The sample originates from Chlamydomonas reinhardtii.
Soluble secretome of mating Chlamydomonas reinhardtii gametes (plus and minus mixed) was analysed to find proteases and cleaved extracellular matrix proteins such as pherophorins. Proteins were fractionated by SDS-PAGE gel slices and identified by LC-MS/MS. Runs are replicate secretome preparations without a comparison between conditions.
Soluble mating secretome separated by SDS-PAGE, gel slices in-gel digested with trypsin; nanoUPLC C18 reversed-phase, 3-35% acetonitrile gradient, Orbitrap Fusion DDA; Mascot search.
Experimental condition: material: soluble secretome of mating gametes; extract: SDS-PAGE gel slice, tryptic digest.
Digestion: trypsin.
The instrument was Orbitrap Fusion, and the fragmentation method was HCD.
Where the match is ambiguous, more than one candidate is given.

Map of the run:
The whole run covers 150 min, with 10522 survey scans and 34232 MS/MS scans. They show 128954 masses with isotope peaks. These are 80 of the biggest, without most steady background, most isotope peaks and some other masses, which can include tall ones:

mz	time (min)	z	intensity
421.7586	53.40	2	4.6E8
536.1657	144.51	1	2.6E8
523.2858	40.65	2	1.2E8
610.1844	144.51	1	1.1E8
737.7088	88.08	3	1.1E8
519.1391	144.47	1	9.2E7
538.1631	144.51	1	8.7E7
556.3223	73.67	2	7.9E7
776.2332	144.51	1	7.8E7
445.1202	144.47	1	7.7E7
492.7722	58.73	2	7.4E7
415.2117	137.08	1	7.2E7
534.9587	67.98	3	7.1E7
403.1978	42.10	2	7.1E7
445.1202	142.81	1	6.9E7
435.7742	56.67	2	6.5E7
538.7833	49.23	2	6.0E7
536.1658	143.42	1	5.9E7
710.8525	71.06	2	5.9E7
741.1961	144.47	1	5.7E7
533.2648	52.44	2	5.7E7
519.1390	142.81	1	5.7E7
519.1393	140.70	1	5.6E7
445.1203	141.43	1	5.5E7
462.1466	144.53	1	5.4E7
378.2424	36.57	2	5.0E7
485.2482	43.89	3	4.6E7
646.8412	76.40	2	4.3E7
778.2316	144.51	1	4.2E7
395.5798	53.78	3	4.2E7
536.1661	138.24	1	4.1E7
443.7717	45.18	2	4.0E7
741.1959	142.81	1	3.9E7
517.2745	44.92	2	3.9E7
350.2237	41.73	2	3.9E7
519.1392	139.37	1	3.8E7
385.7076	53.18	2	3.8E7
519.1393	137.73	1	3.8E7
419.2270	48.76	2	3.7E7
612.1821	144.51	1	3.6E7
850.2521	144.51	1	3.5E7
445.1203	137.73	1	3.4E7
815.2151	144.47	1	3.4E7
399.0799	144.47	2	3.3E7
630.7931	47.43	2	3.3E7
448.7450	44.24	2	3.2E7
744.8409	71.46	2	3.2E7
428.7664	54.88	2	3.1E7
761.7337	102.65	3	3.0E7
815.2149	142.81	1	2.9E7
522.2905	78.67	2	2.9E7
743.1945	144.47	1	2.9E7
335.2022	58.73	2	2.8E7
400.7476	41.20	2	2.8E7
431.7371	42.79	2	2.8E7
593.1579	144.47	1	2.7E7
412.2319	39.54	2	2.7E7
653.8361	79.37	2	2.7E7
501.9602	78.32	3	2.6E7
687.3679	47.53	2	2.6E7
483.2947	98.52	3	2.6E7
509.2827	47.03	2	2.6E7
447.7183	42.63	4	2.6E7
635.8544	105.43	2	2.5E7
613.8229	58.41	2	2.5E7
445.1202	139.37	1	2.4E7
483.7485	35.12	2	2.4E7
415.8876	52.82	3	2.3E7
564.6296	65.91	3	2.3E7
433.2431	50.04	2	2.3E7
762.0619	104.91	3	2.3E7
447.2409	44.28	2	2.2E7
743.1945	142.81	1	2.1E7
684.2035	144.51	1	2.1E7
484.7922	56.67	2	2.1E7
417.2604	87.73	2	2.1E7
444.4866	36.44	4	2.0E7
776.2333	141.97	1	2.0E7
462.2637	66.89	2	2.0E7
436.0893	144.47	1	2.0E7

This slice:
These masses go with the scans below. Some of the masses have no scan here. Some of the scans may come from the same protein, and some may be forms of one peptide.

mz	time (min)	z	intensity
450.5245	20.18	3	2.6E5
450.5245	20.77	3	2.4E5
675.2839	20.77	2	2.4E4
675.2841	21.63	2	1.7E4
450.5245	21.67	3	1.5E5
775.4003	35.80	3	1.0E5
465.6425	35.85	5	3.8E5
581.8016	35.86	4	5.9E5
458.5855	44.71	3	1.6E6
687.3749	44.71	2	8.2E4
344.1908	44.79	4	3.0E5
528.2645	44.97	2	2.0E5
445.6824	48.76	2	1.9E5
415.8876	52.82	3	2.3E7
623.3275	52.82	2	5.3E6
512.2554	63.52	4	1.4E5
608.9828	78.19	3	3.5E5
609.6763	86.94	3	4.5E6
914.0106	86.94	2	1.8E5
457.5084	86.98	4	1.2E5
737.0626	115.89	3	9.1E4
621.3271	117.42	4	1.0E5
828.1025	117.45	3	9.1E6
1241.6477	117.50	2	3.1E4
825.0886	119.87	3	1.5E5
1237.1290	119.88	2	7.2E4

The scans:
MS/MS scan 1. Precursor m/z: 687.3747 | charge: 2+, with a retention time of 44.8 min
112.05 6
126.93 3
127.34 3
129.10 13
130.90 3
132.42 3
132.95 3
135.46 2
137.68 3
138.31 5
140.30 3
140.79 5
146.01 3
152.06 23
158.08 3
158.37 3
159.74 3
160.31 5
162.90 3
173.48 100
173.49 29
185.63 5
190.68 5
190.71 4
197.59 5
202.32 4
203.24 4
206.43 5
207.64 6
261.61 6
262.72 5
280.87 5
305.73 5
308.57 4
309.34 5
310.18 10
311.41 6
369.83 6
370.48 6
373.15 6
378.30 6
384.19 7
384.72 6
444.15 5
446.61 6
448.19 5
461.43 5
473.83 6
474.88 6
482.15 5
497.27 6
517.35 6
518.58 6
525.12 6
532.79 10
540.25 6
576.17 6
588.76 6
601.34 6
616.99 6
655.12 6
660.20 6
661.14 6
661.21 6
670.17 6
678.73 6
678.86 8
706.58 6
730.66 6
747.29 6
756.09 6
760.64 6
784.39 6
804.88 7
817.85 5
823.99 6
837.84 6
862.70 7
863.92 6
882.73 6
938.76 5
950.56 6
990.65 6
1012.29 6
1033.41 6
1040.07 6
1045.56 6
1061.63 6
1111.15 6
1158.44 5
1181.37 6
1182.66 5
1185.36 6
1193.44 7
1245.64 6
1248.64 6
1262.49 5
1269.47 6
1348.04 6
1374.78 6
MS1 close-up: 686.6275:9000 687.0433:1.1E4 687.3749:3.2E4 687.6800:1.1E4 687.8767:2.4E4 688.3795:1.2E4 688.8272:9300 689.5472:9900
Proposed sequence: KEAAEHTLLAYK
Est. probability: 90%
Fragment annotation: 310.18 y2; 1045.56 y9; 1245.64 y11; 384.19 b7²⁺; 497.27 b9²⁺; 532.79 b10²⁺; 129.10 y1-H2O; 678.86 prec-NH3²⁺

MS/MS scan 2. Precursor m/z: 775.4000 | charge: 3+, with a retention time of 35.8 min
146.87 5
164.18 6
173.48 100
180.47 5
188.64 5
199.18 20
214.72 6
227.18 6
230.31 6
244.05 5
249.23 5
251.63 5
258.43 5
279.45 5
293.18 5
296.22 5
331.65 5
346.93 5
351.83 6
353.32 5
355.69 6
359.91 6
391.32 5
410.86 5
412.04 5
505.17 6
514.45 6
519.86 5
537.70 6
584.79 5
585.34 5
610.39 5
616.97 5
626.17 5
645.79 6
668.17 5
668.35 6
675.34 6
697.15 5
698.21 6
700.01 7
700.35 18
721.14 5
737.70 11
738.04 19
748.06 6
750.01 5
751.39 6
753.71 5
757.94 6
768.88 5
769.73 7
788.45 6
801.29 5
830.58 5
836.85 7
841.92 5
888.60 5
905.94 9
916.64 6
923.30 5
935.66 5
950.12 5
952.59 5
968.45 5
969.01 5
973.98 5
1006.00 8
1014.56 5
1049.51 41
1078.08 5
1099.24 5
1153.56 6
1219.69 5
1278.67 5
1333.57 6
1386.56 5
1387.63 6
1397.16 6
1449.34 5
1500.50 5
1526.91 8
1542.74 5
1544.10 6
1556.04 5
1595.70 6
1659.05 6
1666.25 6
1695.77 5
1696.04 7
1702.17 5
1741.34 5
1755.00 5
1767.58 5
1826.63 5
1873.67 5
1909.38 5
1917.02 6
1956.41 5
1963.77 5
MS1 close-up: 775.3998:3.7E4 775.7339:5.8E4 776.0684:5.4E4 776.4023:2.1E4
Proposed sequence: IISSIEQKEEAKGNEEHVQR
Est. probability: 90%
Fragment annotation: 668.35 y5; 968.45 y8; 905.94 y15²⁺; 1006.00 y17²⁺; 1049.51 y18²⁺; 700.01 y18³⁺; 737.70 y19³⁺; 227.18 b2; 768.88 y13-NH3²⁺; 199.18 a2; 769.73 prec-NH3³⁺; 738.04 y19³⁺ isotope

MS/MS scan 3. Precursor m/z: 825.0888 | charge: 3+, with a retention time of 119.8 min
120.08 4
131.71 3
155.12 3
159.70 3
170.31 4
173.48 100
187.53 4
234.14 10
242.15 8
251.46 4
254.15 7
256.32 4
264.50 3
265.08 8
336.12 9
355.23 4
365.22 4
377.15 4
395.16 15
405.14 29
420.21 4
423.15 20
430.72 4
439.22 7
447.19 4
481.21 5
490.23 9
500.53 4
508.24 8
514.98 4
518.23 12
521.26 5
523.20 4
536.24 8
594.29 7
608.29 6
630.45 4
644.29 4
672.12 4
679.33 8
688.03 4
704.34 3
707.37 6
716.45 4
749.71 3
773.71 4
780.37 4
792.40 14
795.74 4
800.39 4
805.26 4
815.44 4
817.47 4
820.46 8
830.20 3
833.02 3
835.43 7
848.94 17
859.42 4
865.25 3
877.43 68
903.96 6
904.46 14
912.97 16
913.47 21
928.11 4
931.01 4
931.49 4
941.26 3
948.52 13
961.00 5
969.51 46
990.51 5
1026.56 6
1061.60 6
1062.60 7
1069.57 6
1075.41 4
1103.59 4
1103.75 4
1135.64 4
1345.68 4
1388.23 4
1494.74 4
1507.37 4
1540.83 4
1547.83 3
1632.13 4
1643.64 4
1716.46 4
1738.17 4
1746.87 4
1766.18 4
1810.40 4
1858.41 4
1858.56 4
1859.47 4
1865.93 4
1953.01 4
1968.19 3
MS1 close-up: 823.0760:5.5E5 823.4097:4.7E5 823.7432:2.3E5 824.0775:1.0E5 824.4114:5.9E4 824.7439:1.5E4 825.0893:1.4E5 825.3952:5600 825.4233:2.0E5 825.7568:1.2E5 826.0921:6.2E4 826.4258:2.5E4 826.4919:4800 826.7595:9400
Proposed sequence: IC[Trioxidation]ASILQLLDDHLIPTASTGESK
Est. probability: 90%
Fragment annotation: 234.14 y2; 420.21 y4; 521.26 y5; 608.29 y6; 679.33 y7; 780.37 y8; 877.43 y9; 439.22 y9²⁺; 990.51 y10; 1103.59 y11; 792.40 y15²⁺; 848.94 y16²⁺; 912.97 y17²⁺; 969.51 y18²⁺; 1069.57 y20²⁺; 265.08 b2; 336.12 b3; 423.15 b4; 536.24 b5; 1953.01 b18; 859.42 y9-H2O; 903.96 y17-H2O²⁺; 904.46 y17-NH3²⁺; 961.00 y18-NH3²⁺; 405.14 b4-H2O; 518.23 b5-H2O; 395.16 a4; 508.24 a5; 242.15 internal LQ; 355.23 internal ILQ; 481.21 internal LDDH; 913.47 y17²⁺ isotope

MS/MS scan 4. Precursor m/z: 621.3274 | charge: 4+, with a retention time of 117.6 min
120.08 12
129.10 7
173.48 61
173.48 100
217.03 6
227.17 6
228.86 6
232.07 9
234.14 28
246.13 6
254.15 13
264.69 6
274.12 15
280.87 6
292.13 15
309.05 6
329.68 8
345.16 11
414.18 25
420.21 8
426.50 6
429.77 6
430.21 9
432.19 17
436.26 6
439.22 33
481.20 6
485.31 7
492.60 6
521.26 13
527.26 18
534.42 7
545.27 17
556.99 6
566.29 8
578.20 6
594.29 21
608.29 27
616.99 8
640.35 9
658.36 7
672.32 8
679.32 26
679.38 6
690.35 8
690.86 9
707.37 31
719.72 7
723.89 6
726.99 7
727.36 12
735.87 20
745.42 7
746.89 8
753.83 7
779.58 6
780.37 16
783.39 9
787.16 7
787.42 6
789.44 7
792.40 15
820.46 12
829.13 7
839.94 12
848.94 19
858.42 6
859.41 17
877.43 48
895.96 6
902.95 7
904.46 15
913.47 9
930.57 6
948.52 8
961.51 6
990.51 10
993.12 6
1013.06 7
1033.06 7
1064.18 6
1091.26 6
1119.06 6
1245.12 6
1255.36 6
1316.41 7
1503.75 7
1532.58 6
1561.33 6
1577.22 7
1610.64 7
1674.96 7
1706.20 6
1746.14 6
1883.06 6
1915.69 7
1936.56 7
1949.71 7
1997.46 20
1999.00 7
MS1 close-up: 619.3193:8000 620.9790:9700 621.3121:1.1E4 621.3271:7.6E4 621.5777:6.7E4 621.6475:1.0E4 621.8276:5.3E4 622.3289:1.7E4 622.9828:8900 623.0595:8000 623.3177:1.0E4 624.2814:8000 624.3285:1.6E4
Relative to scan 3, the neutral mass is about 9.04 Da heavier. The peaks in common include that scan's y6, y7, y8, y9, y9²⁺, y10, y15²⁺ and y16²⁺. Shifted by that mass: that scan's b2 to 274.12, b3 to 345.16, b4 to 432.19, b5 to 545.27.
Proposed sequence: IC[Carbamidomethyl]ASILQLLDDHLIPTASTGESK
Est. probability: 99%
Fragment annotation: 234.14 y2; 420.21 y4; 521.26 y5; 608.29 y6; 679.32 y7; 780.37 y8; 877.43 y9; 439.22 y9²⁺; 990.51 y10; 792.40 y15²⁺; 848.94 y16²⁺; 566.29 y16³⁺; 274.12 b2; 345.16 b3; 432.19 b4; 545.27 b5; 658.36 b6; 690.35 b12²⁺; 746.89 b13²⁺; 129.10 y1-H2O; 859.41 y9-H2O; 430.21 y9-H2O²⁺; 783.39 y15-H2O²⁺; 839.94 y16-H2O²⁺; 904.46 y17-NH3²⁺; 414.18 b4-H2O; 527.26 b5-H2O; 640.35 b6-H2O; 246.13 a2; 227.17 internal IL; 232.07 internal C[Carbamidomethyl]A; 481.20 internal LDDH; 690.86 b12²⁺ isotope

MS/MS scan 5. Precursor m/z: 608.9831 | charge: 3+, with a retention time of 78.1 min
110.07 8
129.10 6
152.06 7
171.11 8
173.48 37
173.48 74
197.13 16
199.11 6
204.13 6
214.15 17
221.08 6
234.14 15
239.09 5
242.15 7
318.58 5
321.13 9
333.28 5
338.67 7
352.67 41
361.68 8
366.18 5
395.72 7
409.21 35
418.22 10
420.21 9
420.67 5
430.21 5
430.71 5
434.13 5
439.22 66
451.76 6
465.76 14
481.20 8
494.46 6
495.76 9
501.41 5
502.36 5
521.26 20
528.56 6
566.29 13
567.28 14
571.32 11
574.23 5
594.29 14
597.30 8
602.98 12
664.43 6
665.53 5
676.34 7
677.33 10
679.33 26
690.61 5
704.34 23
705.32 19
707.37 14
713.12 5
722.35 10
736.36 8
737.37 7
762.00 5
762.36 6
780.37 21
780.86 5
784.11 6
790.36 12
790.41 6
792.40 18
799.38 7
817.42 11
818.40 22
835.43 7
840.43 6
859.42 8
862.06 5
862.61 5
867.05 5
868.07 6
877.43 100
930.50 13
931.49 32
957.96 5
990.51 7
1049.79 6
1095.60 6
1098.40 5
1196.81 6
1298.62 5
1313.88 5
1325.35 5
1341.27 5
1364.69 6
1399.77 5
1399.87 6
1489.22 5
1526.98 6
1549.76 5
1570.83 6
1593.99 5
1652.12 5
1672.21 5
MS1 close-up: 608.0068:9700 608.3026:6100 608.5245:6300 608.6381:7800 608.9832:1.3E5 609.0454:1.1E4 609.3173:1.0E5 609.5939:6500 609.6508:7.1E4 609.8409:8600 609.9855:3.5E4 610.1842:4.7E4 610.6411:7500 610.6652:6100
Relative to scan 4, the neutral mass is about 657.35 Da lighter. Shared peaks include scan 4's y5, y7, y8, y9, y9²⁺, y10, y15²⁺ and y16³⁺. Shifted by that mass, divided by the ion's charge: scan 4's b12²⁺ to 361.68 (b6²⁺ here), b13²⁺ to 418.22 (b7²⁺ here).
Proposed sequence: QLLDDHLIPTASTGESK
Est. probability: 99%
Fragment annotation: 234.14 y2; 420.21 y4; 521.26 y5; 679.33 y7; 780.37 y8; 877.43 y9; 439.22 y9²⁺; 990.51 y10; 495.76 y10²⁺; 792.40 y15²⁺; 566.29 y16³⁺; 242.15 b2; 722.35 b6; 361.68 b6²⁺; 835.43 b7; 418.22 b7²⁺; 129.10 y1-H2O; 762.36 y8-H2O; 859.42 y9-H2O; 430.21 y9-H2O²⁺; 840.43 y16-NH3²⁺; 567.28 b5-H2O; 704.34 b6-H2O; 705.32 b6-NH3; 352.67 b6-H2O²⁺; 817.42 b7-H2O; 818.40 b7-NH3; 409.21 b7-H2O²⁺; 930.50 b8-H2O; 931.49 b8-NH3; 465.76 b8-H2O²⁺; 214.15 a2; 602.98 prec-H2O³⁺; 171.11 internal PT-CO; 199.11 internal PT; 366.18 internal DHL; 481.20 internal LDDH; 110.07 Imm-H; 430.71 y9-H2O²⁺ isotope

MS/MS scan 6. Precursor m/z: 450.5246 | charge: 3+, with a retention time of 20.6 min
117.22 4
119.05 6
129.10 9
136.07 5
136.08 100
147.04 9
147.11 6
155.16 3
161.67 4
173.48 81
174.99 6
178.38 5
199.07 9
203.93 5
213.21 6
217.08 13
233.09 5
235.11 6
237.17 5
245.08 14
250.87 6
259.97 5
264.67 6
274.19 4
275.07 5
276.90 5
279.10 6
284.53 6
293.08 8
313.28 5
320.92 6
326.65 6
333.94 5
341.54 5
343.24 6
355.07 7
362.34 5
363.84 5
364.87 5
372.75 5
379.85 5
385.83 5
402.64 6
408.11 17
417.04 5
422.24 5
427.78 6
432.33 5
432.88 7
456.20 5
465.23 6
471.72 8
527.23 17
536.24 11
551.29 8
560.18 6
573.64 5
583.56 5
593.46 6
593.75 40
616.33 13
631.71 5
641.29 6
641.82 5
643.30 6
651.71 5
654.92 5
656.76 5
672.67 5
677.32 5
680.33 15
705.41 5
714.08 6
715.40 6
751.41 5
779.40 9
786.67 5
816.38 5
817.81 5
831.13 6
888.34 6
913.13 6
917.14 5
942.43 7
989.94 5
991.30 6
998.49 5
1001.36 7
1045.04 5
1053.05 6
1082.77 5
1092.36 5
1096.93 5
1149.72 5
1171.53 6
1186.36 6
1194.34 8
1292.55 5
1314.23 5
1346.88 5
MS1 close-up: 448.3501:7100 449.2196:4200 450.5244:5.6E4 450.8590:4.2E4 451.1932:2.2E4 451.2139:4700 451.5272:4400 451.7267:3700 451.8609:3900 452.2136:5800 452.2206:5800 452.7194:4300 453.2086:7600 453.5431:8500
Proposed sequence: YDEM[Dioxidation]VEEM[Oxidation]KK
Est. probability: 90%
Fragment annotation: 147.11 y1; 422.24 y3; 551.29 y4; 680.33 y5; 779.40 y6; 942.43 y7; 471.72 y7²⁺; 536.24 y8²⁺; 593.75 y9²⁺; 279.10 b2; 129.10 y1-H2O; 616.33 y5-CH4SO; 715.40 y6-CH4SO; 527.23 y8-H2O²⁺; 408.11 internal DEM[Dioxidation]; 136.08 Imm-Y

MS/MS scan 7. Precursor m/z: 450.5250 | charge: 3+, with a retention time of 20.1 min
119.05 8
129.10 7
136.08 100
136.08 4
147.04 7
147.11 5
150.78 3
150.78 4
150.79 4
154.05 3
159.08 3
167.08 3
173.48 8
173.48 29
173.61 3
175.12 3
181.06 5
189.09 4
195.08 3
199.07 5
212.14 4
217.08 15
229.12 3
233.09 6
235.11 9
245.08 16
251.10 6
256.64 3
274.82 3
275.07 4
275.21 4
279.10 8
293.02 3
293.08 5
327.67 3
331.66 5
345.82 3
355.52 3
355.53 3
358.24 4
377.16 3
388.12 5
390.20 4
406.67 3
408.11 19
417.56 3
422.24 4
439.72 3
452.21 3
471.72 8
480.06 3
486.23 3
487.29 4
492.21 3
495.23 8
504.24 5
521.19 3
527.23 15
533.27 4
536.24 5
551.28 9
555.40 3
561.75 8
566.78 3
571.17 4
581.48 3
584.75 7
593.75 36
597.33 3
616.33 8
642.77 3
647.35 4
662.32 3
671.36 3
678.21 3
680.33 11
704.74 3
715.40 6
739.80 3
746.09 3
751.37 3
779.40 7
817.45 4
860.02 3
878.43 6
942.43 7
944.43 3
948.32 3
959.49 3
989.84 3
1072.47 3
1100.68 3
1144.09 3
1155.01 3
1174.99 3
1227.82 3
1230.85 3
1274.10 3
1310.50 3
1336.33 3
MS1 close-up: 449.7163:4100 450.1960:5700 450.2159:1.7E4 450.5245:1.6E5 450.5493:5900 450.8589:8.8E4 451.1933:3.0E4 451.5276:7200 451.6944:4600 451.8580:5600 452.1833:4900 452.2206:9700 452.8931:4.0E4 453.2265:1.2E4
Same precursor as scan 6 and at about the same time. The peaks in common include that scan's y3, y4, y5, y6, y7, y7²⁺, y8²⁺ and y9²⁺.
Proposed sequence: YDEM[Dioxidation]VEEM[Oxidation]KK
Est. probability: 90%
Fragment annotation: 147.11 y1; 275.21 y2; 422.24 y3; 551.28 y4; 680.33 y5; 779.40 y6; 390.20 y6²⁺; 942.43 y7; 471.72 y7²⁺; 536.24 y8²⁺; 593.75 y9²⁺; 279.10 b2; 571.17 b4; 129.10 y1-H2O; 358.24 y3-CH4SO; 487.29 y4-CH4SO; 533.27 y4-H2O; 616.33 y5-CH4SO; 662.32 y5-H2O; 331.66 y5-H2O²⁺; 715.40 y6-CH4SO; 878.43 y7-CH4SO; 439.72 y7-CH4SO²⁺; 504.24 y8-CH4SO²⁺; 527.23 y8-H2O²⁺; 561.75 y9-CH4SO²⁺; 584.75 y9-H2O²⁺; 251.10 a2; 217.08 internal DE-CO; 229.12 internal VE; 245.08 internal DE; 275.07 internal EM[Dioxidation]-H2O; 293.08 internal EM[Dioxidation]; 408.11 internal DEM[Dioxidation]; 521.19 internal EM[Dioxidation]VE; 136.08 Imm-Y

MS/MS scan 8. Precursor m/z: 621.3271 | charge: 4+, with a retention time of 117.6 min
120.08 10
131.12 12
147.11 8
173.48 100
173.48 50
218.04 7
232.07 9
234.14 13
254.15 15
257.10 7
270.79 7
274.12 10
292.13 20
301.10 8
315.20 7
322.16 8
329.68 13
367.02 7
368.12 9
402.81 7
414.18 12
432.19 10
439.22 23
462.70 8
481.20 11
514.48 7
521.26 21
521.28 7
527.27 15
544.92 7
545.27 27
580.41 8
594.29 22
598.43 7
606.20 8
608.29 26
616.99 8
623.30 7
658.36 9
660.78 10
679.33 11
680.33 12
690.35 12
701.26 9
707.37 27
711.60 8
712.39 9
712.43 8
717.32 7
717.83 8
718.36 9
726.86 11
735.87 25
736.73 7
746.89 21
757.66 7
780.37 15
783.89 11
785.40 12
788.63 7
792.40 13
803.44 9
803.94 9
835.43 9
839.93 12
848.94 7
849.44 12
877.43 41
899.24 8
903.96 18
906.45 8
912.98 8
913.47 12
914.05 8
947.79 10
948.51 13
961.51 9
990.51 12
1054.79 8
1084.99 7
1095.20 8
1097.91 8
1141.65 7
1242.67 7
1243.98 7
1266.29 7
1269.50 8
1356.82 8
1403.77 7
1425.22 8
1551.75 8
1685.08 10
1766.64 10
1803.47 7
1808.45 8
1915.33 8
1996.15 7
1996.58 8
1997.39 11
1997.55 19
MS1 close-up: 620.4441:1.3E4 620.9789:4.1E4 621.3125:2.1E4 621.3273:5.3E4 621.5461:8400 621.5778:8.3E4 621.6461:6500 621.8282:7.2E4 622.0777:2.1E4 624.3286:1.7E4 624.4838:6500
The same precursor as scan 4 and at about the same time. Recurring here: that scan's y6, y7, y8, y9, y9²⁺, y10, y15²⁺ and y16²⁺.
Proposed sequence: IC[Carbamidomethyl]ASILQLLDDHLIPTASTGESK
Est. probability: 99%
Fragment annotation: 147.11 y1; 234.14 y2; 521.26 y5; 608.29 y6; 679.33 y7; 780.37 y8; 877.43 y9; 439.22 y9²⁺; 990.51 y10; 792.40 y15²⁺; 848.94 y16²⁺; 912.98 y17²⁺; 274.12 b2; 432.19 b4; 545.27 b5; 658.36 b6; 690.35 b12²⁺; 746.89 b13²⁺; 803.44 b14²⁺; 839.93 y16-H2O²⁺; 903.96 y17-H2O²⁺; 414.18 b4-H2O; 527.27 b5-H2O; 368.12 internal DDH; 481.20 internal LDDH; 803.94 b14²⁺ isotope; 849.44 y16²⁺ isotope; 913.47 y17²⁺ isotope

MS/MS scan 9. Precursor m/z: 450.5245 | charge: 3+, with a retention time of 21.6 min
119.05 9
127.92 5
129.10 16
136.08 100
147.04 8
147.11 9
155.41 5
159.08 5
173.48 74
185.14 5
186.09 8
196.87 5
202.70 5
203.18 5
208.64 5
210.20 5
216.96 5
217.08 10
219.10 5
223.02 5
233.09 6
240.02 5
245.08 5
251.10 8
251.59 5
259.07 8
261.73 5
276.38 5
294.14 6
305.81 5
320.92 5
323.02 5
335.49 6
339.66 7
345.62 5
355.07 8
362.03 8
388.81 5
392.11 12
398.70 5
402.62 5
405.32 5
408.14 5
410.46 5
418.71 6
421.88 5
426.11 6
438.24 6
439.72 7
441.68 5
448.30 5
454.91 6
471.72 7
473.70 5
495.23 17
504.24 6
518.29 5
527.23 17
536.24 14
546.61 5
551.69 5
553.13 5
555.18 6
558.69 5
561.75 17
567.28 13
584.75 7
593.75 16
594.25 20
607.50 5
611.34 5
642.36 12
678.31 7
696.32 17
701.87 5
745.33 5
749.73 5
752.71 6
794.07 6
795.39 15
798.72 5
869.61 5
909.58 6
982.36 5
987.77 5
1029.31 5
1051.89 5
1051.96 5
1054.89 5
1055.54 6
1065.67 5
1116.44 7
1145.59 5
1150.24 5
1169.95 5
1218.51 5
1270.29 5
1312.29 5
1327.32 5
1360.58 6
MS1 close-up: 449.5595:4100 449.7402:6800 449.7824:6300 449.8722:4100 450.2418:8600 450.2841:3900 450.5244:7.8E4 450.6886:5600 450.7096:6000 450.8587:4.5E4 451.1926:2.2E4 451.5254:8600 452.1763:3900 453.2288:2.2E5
Same precursor as scan 6. A modification may sit on another residue here, which would move the fragments between the two sites. Shared peaks include that scan's y1, y7²⁺, y8²⁺ and y9²⁺.
Proposed sequence: YDEM[Oxidation]VEEM[Dioxidation]KK
Est. probability: 90%
Fragment annotation: 147.11 y1; 438.24 y3; 567.28 y4; 696.32 y5; 795.39 y6; 471.72 y7²⁺; 536.24 y8²⁺; 593.75 y9²⁺; 408.14 b3; 555.18 b4; 129.10 y1-H2O; 678.31 y5-H2O; 339.66 y5-H2O²⁺; 439.72 y7-CH4SO²⁺; 504.24 y8-CH4SO²⁺; 527.23 y8-H2O²⁺; 561.75 y9-CH4SO²⁺; 584.75 y9-H2O²⁺; 251.10 a2; 392.11 internal DEM[Oxidation]; 136.08 Imm-Y; 594.25 y9²⁺ isotope

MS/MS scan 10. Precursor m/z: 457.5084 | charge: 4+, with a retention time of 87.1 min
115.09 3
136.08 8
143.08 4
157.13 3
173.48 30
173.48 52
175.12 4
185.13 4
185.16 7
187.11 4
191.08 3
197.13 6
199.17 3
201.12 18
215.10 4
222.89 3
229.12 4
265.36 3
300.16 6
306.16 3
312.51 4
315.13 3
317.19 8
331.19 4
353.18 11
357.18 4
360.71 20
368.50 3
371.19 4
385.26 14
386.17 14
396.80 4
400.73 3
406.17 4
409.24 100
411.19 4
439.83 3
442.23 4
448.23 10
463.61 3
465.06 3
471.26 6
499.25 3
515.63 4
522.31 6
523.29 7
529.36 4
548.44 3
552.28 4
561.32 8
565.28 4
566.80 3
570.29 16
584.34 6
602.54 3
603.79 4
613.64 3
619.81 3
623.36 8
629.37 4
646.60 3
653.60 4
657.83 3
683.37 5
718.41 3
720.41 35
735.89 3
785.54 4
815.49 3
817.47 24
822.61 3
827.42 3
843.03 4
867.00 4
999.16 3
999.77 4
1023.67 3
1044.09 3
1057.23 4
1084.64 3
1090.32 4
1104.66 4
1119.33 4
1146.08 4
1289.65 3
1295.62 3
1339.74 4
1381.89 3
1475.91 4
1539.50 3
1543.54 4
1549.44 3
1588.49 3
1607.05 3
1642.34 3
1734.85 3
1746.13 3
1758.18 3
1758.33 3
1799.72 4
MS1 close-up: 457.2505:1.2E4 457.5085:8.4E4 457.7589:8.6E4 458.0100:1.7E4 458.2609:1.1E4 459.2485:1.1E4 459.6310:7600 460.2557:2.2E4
Proposed sequence: AAQDIALVDLPPTHPIR
Est. probability: 99%
Fragment annotation: 175.12 y1; 385.26 y3; 522.31 y4; 623.36 y5; 720.41 y6; 360.71 y6²⁺; 817.47 y7; 409.24 y7²⁺; 523.29 y9²⁺; 629.37 y11²⁺; 143.08 b2; 386.17 b4; 499.25 b5; 570.29 b6; 683.37 b7; 552.28 b6-H2O; 115.09 a2; 471.26 a5; 300.16 internal DIA; 315.13 internal AQD; 357.18 internal QDI

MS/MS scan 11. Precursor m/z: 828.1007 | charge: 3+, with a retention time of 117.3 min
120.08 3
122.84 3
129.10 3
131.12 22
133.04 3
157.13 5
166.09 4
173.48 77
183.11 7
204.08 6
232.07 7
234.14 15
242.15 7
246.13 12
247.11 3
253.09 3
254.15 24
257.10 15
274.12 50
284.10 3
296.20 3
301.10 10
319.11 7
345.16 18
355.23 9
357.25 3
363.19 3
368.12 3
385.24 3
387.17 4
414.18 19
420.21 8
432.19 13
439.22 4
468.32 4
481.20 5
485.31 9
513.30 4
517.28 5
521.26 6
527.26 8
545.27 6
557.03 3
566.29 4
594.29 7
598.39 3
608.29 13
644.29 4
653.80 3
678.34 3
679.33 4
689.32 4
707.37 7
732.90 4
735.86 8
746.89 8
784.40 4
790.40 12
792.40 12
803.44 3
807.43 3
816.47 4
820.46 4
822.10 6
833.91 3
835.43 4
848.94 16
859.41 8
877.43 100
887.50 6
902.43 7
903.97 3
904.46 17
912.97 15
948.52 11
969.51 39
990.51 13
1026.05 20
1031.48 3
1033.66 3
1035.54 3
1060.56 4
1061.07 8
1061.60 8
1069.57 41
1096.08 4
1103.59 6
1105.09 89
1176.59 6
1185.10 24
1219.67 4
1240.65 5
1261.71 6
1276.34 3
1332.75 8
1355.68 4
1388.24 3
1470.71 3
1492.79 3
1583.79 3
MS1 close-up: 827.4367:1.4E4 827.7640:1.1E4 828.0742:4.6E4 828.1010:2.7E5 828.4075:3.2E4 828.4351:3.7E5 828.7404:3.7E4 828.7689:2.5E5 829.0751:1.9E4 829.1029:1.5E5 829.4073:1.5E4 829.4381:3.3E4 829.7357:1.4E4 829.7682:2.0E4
The same neutral mass as scan 4, at another charge and at about the same time. The peaks in common include scan 4's y5, y6, y7, y9, y9²⁺, y10, y15²⁺ and y16²⁺.
Proposed sequence: IC[Carbamidomethyl]ASILQLLDDHLIPTASTGESK
Est. probability: 99%
Fragment annotation: 234.14 y2; 363.19 y3; 420.21 y4; 521.26 y5; 608.29 y6; 679.33 y7; 877.43 y9; 439.22 y9²⁺; 990.51 y10; 1103.59 y11; 1240.65 y12; 1355.68 y13; 678.34 y13²⁺; 1470.71 y14; 735.86 y14²⁺; 1583.79 y15; 792.40 y15²⁺; 848.94 y16²⁺; 912.97 y17²⁺; 969.51 y18²⁺; 1026.05 y19²⁺; 1069.57 y20²⁺; 1105.09 y21²⁺; 1185.10 y22²⁺; 790.40 y22³⁺; 274.12 b2; 345.16 b3; 432.19 b4; 545.27 b5; 1492.79 b13; 746.89 b13²⁺; 803.44 b14²⁺; 1060.56 b20²⁺; 129.10 y1-H2O; 859.41 y9-H2O; 903.97 y17-H2O²⁺; 904.46 y17-NH3²⁺; 1061.07 y20-NH3²⁺; 1096.08 y21-H2O²⁺; 1176.59 y22-NH3²⁺; 414.18 b4-H2O; 527.26 b5-H2O; 246.13 a2; 517.28 a5; 822.10 prec-H2O³⁺; 204.08 internal C[Carbamidomethyl]A-CO; 232.07 internal C[Carbamidomethyl]A; 242.15 internal LQ; 253.09 internal DH; 301.10 internal C[Carbamidomethyl]AS-H2O; 319.11 internal C[Carbamidomethyl]AS; 355.23 internal ILQ; 368.12 internal DDH; 385.24 internal ASIL; 468.32 internal ILQL; 481.20 internal LDDH; 133.04 Imm-C(cam)

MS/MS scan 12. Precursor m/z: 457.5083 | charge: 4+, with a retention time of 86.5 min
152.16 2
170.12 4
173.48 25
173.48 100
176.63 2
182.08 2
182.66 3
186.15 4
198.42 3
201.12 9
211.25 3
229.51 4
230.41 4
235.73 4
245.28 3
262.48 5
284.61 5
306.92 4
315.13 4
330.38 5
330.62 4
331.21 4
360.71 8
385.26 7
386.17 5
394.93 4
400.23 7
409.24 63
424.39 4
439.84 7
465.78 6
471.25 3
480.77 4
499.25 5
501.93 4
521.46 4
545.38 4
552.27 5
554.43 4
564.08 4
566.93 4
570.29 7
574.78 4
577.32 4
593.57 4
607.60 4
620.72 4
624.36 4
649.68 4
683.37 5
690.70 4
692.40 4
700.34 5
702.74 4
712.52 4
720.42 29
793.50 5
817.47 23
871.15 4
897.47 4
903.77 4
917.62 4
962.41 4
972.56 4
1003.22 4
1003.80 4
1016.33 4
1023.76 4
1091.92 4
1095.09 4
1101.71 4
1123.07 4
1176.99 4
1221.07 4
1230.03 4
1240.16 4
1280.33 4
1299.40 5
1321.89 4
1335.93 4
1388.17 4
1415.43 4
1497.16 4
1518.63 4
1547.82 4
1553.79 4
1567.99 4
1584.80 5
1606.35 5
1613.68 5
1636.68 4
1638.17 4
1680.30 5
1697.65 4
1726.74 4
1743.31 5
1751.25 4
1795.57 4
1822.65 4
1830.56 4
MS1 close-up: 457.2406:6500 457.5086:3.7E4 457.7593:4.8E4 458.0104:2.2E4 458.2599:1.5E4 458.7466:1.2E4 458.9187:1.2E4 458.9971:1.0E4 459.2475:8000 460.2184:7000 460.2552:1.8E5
The same precursor as scan 10. The peaks in common include scan 10's b5, b6, b7, y3, y6, y6²⁺, y7 and y7²⁺.
Proposed sequence: AAQDIALVDLPPTHPIR
Est. probability: 99%
Fragment annotation: 385.26 y3; 720.42 y6; 360.71 y6²⁺; 817.47 y7; 409.24 y7²⁺; 465.78 y8²⁺; 386.17 b4; 499.25 b5; 570.29 b6; 683.37 b7; 897.47 b9; 400.23 y7-H2O²⁺; 552.27 b6-H2O; 471.25 a5; 315.13 internal AQD

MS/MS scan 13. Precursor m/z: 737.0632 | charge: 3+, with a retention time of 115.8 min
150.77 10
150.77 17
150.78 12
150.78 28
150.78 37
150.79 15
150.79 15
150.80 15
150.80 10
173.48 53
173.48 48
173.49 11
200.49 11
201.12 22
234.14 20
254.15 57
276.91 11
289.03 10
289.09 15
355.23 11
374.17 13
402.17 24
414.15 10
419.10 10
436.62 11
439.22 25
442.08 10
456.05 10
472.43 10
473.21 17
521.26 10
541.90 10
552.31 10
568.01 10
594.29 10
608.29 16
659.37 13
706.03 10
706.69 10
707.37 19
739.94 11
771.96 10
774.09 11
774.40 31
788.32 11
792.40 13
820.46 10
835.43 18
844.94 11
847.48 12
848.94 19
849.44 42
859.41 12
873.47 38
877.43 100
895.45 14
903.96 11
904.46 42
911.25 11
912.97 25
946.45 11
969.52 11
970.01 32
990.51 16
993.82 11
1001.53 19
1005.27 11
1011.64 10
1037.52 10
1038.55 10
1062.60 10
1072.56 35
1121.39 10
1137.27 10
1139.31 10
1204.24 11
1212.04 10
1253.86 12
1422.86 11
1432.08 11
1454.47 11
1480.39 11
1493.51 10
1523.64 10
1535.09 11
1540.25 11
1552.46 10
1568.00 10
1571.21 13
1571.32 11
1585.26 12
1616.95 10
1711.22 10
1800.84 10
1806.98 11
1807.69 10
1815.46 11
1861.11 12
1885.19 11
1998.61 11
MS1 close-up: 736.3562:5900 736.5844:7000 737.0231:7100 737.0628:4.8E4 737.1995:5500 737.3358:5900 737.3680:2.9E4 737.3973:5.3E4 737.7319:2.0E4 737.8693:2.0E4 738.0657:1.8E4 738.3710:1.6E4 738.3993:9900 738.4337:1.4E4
Compared with scan 8, the neutral mass is about 273.11 Da lighter. Recurring here: scan 8's y5, y6, y9, y9²⁺, y10, y15²⁺, y16²⁺ and y17²⁺.
Proposed sequence: ASILQLLDDHLIPTASTGESK
Est. probability: 99%
Fragment annotation: 234.14 y2; 521.26 y5; 608.29 y6; 877.43 y9; 439.22 y9²⁺; 990.51 y10; 792.40 y15²⁺; 848.94 y16²⁺; 912.97 y17²⁺; 969.52 b9; 859.41 y9-H2O; 903.96 y17-H2O²⁺; 904.46 y17-NH3²⁺; 254.15 b3-H2O; 355.23 internal ILQ

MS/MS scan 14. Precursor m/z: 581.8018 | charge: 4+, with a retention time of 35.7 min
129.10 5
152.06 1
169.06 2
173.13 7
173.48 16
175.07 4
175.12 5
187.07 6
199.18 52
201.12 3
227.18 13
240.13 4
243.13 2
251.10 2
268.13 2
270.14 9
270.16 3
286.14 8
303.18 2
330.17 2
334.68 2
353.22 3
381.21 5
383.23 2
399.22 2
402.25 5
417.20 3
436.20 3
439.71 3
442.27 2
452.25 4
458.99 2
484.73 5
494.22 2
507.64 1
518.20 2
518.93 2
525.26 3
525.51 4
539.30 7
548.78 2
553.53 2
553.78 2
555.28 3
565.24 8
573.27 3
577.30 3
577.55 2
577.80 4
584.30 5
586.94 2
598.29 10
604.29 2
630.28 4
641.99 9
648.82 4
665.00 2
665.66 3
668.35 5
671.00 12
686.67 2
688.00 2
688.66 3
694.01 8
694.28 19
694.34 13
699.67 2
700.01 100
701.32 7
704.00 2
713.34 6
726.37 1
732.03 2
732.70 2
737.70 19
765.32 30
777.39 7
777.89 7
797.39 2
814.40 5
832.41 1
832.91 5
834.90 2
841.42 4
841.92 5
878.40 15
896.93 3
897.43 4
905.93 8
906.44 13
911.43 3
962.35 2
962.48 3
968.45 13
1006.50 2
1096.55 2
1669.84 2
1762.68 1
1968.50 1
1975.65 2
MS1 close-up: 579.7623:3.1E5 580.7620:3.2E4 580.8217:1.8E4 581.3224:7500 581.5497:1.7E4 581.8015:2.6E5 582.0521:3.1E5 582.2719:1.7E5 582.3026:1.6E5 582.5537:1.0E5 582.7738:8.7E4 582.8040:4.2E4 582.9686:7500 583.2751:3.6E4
The same neutral mass as scan 2, in a different charge state and at about the same time. Recurring here: that scan's b2, y5, y8, y15²⁺, y18³⁺ and y19³⁺.
Proposed sequence: IISSIEQKEEAKGNEEHVQR
Est. probability: 99%
Fragment annotation: 175.12 y1; 303.18 y2; 402.25 y3; 539.30 y4; 270.16 y4²⁺; 668.35 y5; 334.68 y5²⁺; 797.39 y6; 911.43 y7; 968.45 y8; 484.73 y8²⁺; 1096.55 y9; 548.78 y9²⁺; 584.30 y10²⁺; 648.82 y11²⁺; 713.34 y12²⁺; 777.39 y13²⁺; 841.42 y14²⁺; 905.93 y15²⁺; 604.29 y15³⁺; 962.48 y16²⁺; 641.99 y16³⁺; 671.00 y17³⁺; 700.01 y18³⁺; 525.26 y18⁴⁺; 737.70 y19³⁺; 553.53 y19⁴⁺; 227.18 b2; 832.41 y14-H2O²⁺; 832.91 y14-NH3²⁺; 896.93 y15-H2O²⁺; 897.43 y15-NH3²⁺; 383.23 b4-H2O; 199.18 a2; 577.30 prec-H2O⁴⁺; 577.55 prec-NH3⁴⁺; 173.13 internal IS-CO; 175.07 internal SS; 201.12 internal IS; 243.13 internal IE; 330.17 internal SIE; 417.20 internal SSIE; 525.51 y18⁴⁺ isotope; 553.78 y19⁴⁺ isotope; 577.80 prec-NH3⁴⁺ isotope; 777.89 y13²⁺ isotope; 841.92 y14²⁺ isotope; 906.44 y15²⁺ isotope
Probable second peptide in the scan: EGVLAEENM[Oxidation]R (2+, m/z 582.27): 187.07 b2; 286.14 b3; 399.22 b4; 436.20 y3; 565.24 y4; 694.28 y5; 765.32 y6; 878.40 y7

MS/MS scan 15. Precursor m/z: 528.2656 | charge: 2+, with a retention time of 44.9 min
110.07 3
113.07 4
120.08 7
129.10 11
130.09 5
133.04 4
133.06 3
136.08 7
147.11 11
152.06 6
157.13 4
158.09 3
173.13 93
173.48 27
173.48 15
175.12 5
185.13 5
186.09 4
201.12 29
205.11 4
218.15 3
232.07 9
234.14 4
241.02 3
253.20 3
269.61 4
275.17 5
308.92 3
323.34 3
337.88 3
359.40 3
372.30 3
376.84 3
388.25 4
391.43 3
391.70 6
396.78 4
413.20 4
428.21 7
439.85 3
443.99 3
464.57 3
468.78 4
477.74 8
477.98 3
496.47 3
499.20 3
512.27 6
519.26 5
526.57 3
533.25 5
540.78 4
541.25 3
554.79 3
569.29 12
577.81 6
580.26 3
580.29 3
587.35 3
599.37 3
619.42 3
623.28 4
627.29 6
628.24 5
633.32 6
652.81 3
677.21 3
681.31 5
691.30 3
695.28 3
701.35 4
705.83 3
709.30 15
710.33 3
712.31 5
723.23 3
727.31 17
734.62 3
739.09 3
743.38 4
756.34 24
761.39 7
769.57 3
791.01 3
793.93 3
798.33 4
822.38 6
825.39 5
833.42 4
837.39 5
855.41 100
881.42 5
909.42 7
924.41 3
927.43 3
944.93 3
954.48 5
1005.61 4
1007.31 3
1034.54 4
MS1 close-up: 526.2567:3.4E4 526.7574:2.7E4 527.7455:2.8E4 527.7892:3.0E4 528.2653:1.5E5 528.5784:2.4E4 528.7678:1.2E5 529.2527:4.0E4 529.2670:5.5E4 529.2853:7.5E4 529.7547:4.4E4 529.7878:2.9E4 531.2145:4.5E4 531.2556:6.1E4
Proposed sequence: TVVEEELSK with a sodium ion in place of a proton (+21.982 Da) (unlocalised)
Est. probability: 90%
Fragment annotation: 147.11 y1; 234.14 y2; 627.29 y5; 756.34 y6; 855.41 y7; 428.21 y7²⁺; 954.48 y8; 477.74 y8²⁺; 201.12 b2; 580.26 b5; 709.30 b6; 822.38 b7; 909.42 b8; 129.10 y1-H2O; 130.09 y1-NH3; 837.39 y7-H2O; 173.13 a2; 681.31 a6; 881.42 a8; 519.26 prec-H2O²⁺

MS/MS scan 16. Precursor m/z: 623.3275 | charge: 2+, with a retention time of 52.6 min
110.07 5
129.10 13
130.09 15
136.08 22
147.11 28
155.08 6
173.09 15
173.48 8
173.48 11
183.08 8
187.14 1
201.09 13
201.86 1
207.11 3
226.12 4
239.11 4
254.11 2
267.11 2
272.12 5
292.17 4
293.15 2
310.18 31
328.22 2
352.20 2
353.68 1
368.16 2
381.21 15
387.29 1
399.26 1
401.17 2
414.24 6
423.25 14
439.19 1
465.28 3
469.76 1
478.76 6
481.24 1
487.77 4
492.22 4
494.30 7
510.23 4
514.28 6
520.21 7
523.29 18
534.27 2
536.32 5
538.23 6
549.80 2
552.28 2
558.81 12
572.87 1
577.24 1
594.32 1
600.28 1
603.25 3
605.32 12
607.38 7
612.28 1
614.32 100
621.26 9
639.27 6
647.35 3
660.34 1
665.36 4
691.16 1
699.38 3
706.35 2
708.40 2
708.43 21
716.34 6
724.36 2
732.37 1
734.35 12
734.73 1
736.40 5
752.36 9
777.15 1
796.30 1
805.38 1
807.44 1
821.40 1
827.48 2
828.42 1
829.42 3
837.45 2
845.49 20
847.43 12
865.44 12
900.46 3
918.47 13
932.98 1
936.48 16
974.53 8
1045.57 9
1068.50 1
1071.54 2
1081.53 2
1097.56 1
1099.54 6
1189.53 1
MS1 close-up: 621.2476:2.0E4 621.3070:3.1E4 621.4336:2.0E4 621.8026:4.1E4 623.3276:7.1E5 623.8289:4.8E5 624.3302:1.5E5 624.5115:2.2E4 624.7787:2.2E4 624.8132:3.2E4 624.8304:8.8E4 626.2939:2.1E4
Proposed sequence: EAAEHTLLAYK
Est. probability: 99%
Fragment annotation: 147.11 y1; 310.18 y2; 381.21 y3; 494.30 y4; 607.38 y5; 708.43 y6; 845.49 y7; 423.25 y7²⁺; 974.53 y8; 487.77 y8²⁺; 1045.57 y9; 523.29 y9²⁺; 558.81 y10²⁺; 201.09 b2; 272.12 b3; 401.17 b4; 538.23 b5; 639.27 b6; 752.36 b7; 865.44 b8; 936.48 b9; 1099.54 b10; 129.10 y1-H2O; 130.09 y1-NH3; 292.17 y2-H2O; 293.15 y2-NH3; 827.48 y7-H2O; 414.24 y7-H2O²⁺; 478.76 y8-H2O²⁺; 514.28 y9-H2O²⁺; 549.80 y10-H2O²⁺; 183.08 b2-H2O; 254.11 b3-H2O; 520.21 b5-H2O; 621.26 b6-H2O; 734.35 b7-H2O; 847.43 b8-H2O; 918.47 b9-H2O; 1081.53 b10-H2O; 173.09 a2; 510.23 a5; 724.36 a7; 837.45 a8; 1071.54 a10; 614.32 prec-H2O²⁺; 239.11 internal HT; 267.11 internal EH; 328.22 internal TLL; 352.20 internal HTL; 368.16 internal EHT; 399.26 internal TLLA; 439.19 internal AEHT; 465.28 internal HTLL; 481.24 internal EHTL; 110.07 Imm-H; 136.08 Imm-Y

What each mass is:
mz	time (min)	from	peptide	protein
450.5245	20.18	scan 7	YDEM[Dioxidation]VEEM[Oxidation]KK	14-3-3-like protein (P52908)
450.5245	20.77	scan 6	YDEM[Dioxidation]VEEM[Oxidation]KK	14-3-3-like protein (P52908)
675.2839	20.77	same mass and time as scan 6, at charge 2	YDEM[Dioxidation]VEEM[Oxidation]KK	14-3-3-like protein (P52908)
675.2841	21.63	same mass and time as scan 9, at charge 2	YDEM[Oxidation]VEEM[Dioxidation]KK	14-3-3-like protein (P52908)
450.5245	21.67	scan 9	YDEM[Oxidation]VEEM[Dioxidation]KK	14-3-3-like protein (P52908)
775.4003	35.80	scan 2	IISSIEQKEEAKGNEEHVQR	14-3-3-like protein (P52908)
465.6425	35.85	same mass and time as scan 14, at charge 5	IISSIEQKEEAKGNEEHVQR	14-3-3-like protein (P52908)
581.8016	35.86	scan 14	IISSIEQKEEAKGNEEHVQR	14-3-3-like protein (P52908)
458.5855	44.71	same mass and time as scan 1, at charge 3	KEAAEHTLLAYK	14-3-3-like protein (P52908)
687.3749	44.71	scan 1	KEAAEHTLLAYK	14-3-3-like protein (P52908)
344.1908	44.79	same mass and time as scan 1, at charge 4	KEAAEHTLLAYK	14-3-3-like protein (P52908)
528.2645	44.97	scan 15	TVVEEELSK with a sodium ion in place of a proton (+21.982 Da); the site is not settled	14-3-3-like protein (P52908)
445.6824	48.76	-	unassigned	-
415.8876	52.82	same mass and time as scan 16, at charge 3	EAAEHTLLAYK	14-3-3-like protein (P52908)
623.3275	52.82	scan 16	EAAEHTLLAYK	14-3-3-like protein (P52908)
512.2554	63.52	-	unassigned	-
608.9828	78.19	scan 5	QLLDDHLIPTASTGESK	14-3-3-like protein (P52908)
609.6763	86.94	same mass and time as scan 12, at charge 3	AAQDIALVDLPPTHPIR	14-3-3-like protein (P52908)
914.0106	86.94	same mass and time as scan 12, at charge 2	AAQDIALVDLPPTHPIR	14-3-3-like protein (P52908)
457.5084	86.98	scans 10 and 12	AAQDIALVDLPPTHPIR	14-3-3-like protein (P52908)
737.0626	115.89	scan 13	ASILQLLDDHLIPTASTGESK	14-3-3-like protein (P52908)
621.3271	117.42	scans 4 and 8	IC[Carbamidomethyl]ASILQLLDDHLIPTASTGESK	14-3-3-like protein (P52908)
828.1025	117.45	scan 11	IC[Carbamidomethyl]ASILQLLDDHLIPTASTGESK	14-3-3-like protein (P52908)
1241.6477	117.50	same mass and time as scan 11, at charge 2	IC[Carbamidomethyl]ASILQLLDDHLIPTASTGESK	14-3-3-like protein (P52908)
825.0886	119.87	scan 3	IC[Trioxidation]ASILQLLDDHLIPTASTGESK	14-3-3-like protein (P52908)
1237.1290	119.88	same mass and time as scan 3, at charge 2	IC[Trioxidation]ASILQLLDDHLIPTASTGESK	14-3-3-like protein (P52908)

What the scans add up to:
- Scans 1, 2, 3, 4, 5, 6, 7, 8, 9, 10, 11, 12, 13, 14, 15 and 16: 9 peptides of 14-3-3-like protein (P52908). These scans cover residues 21-30, 65-84, 90-121 and 145-173 of its 259 residues.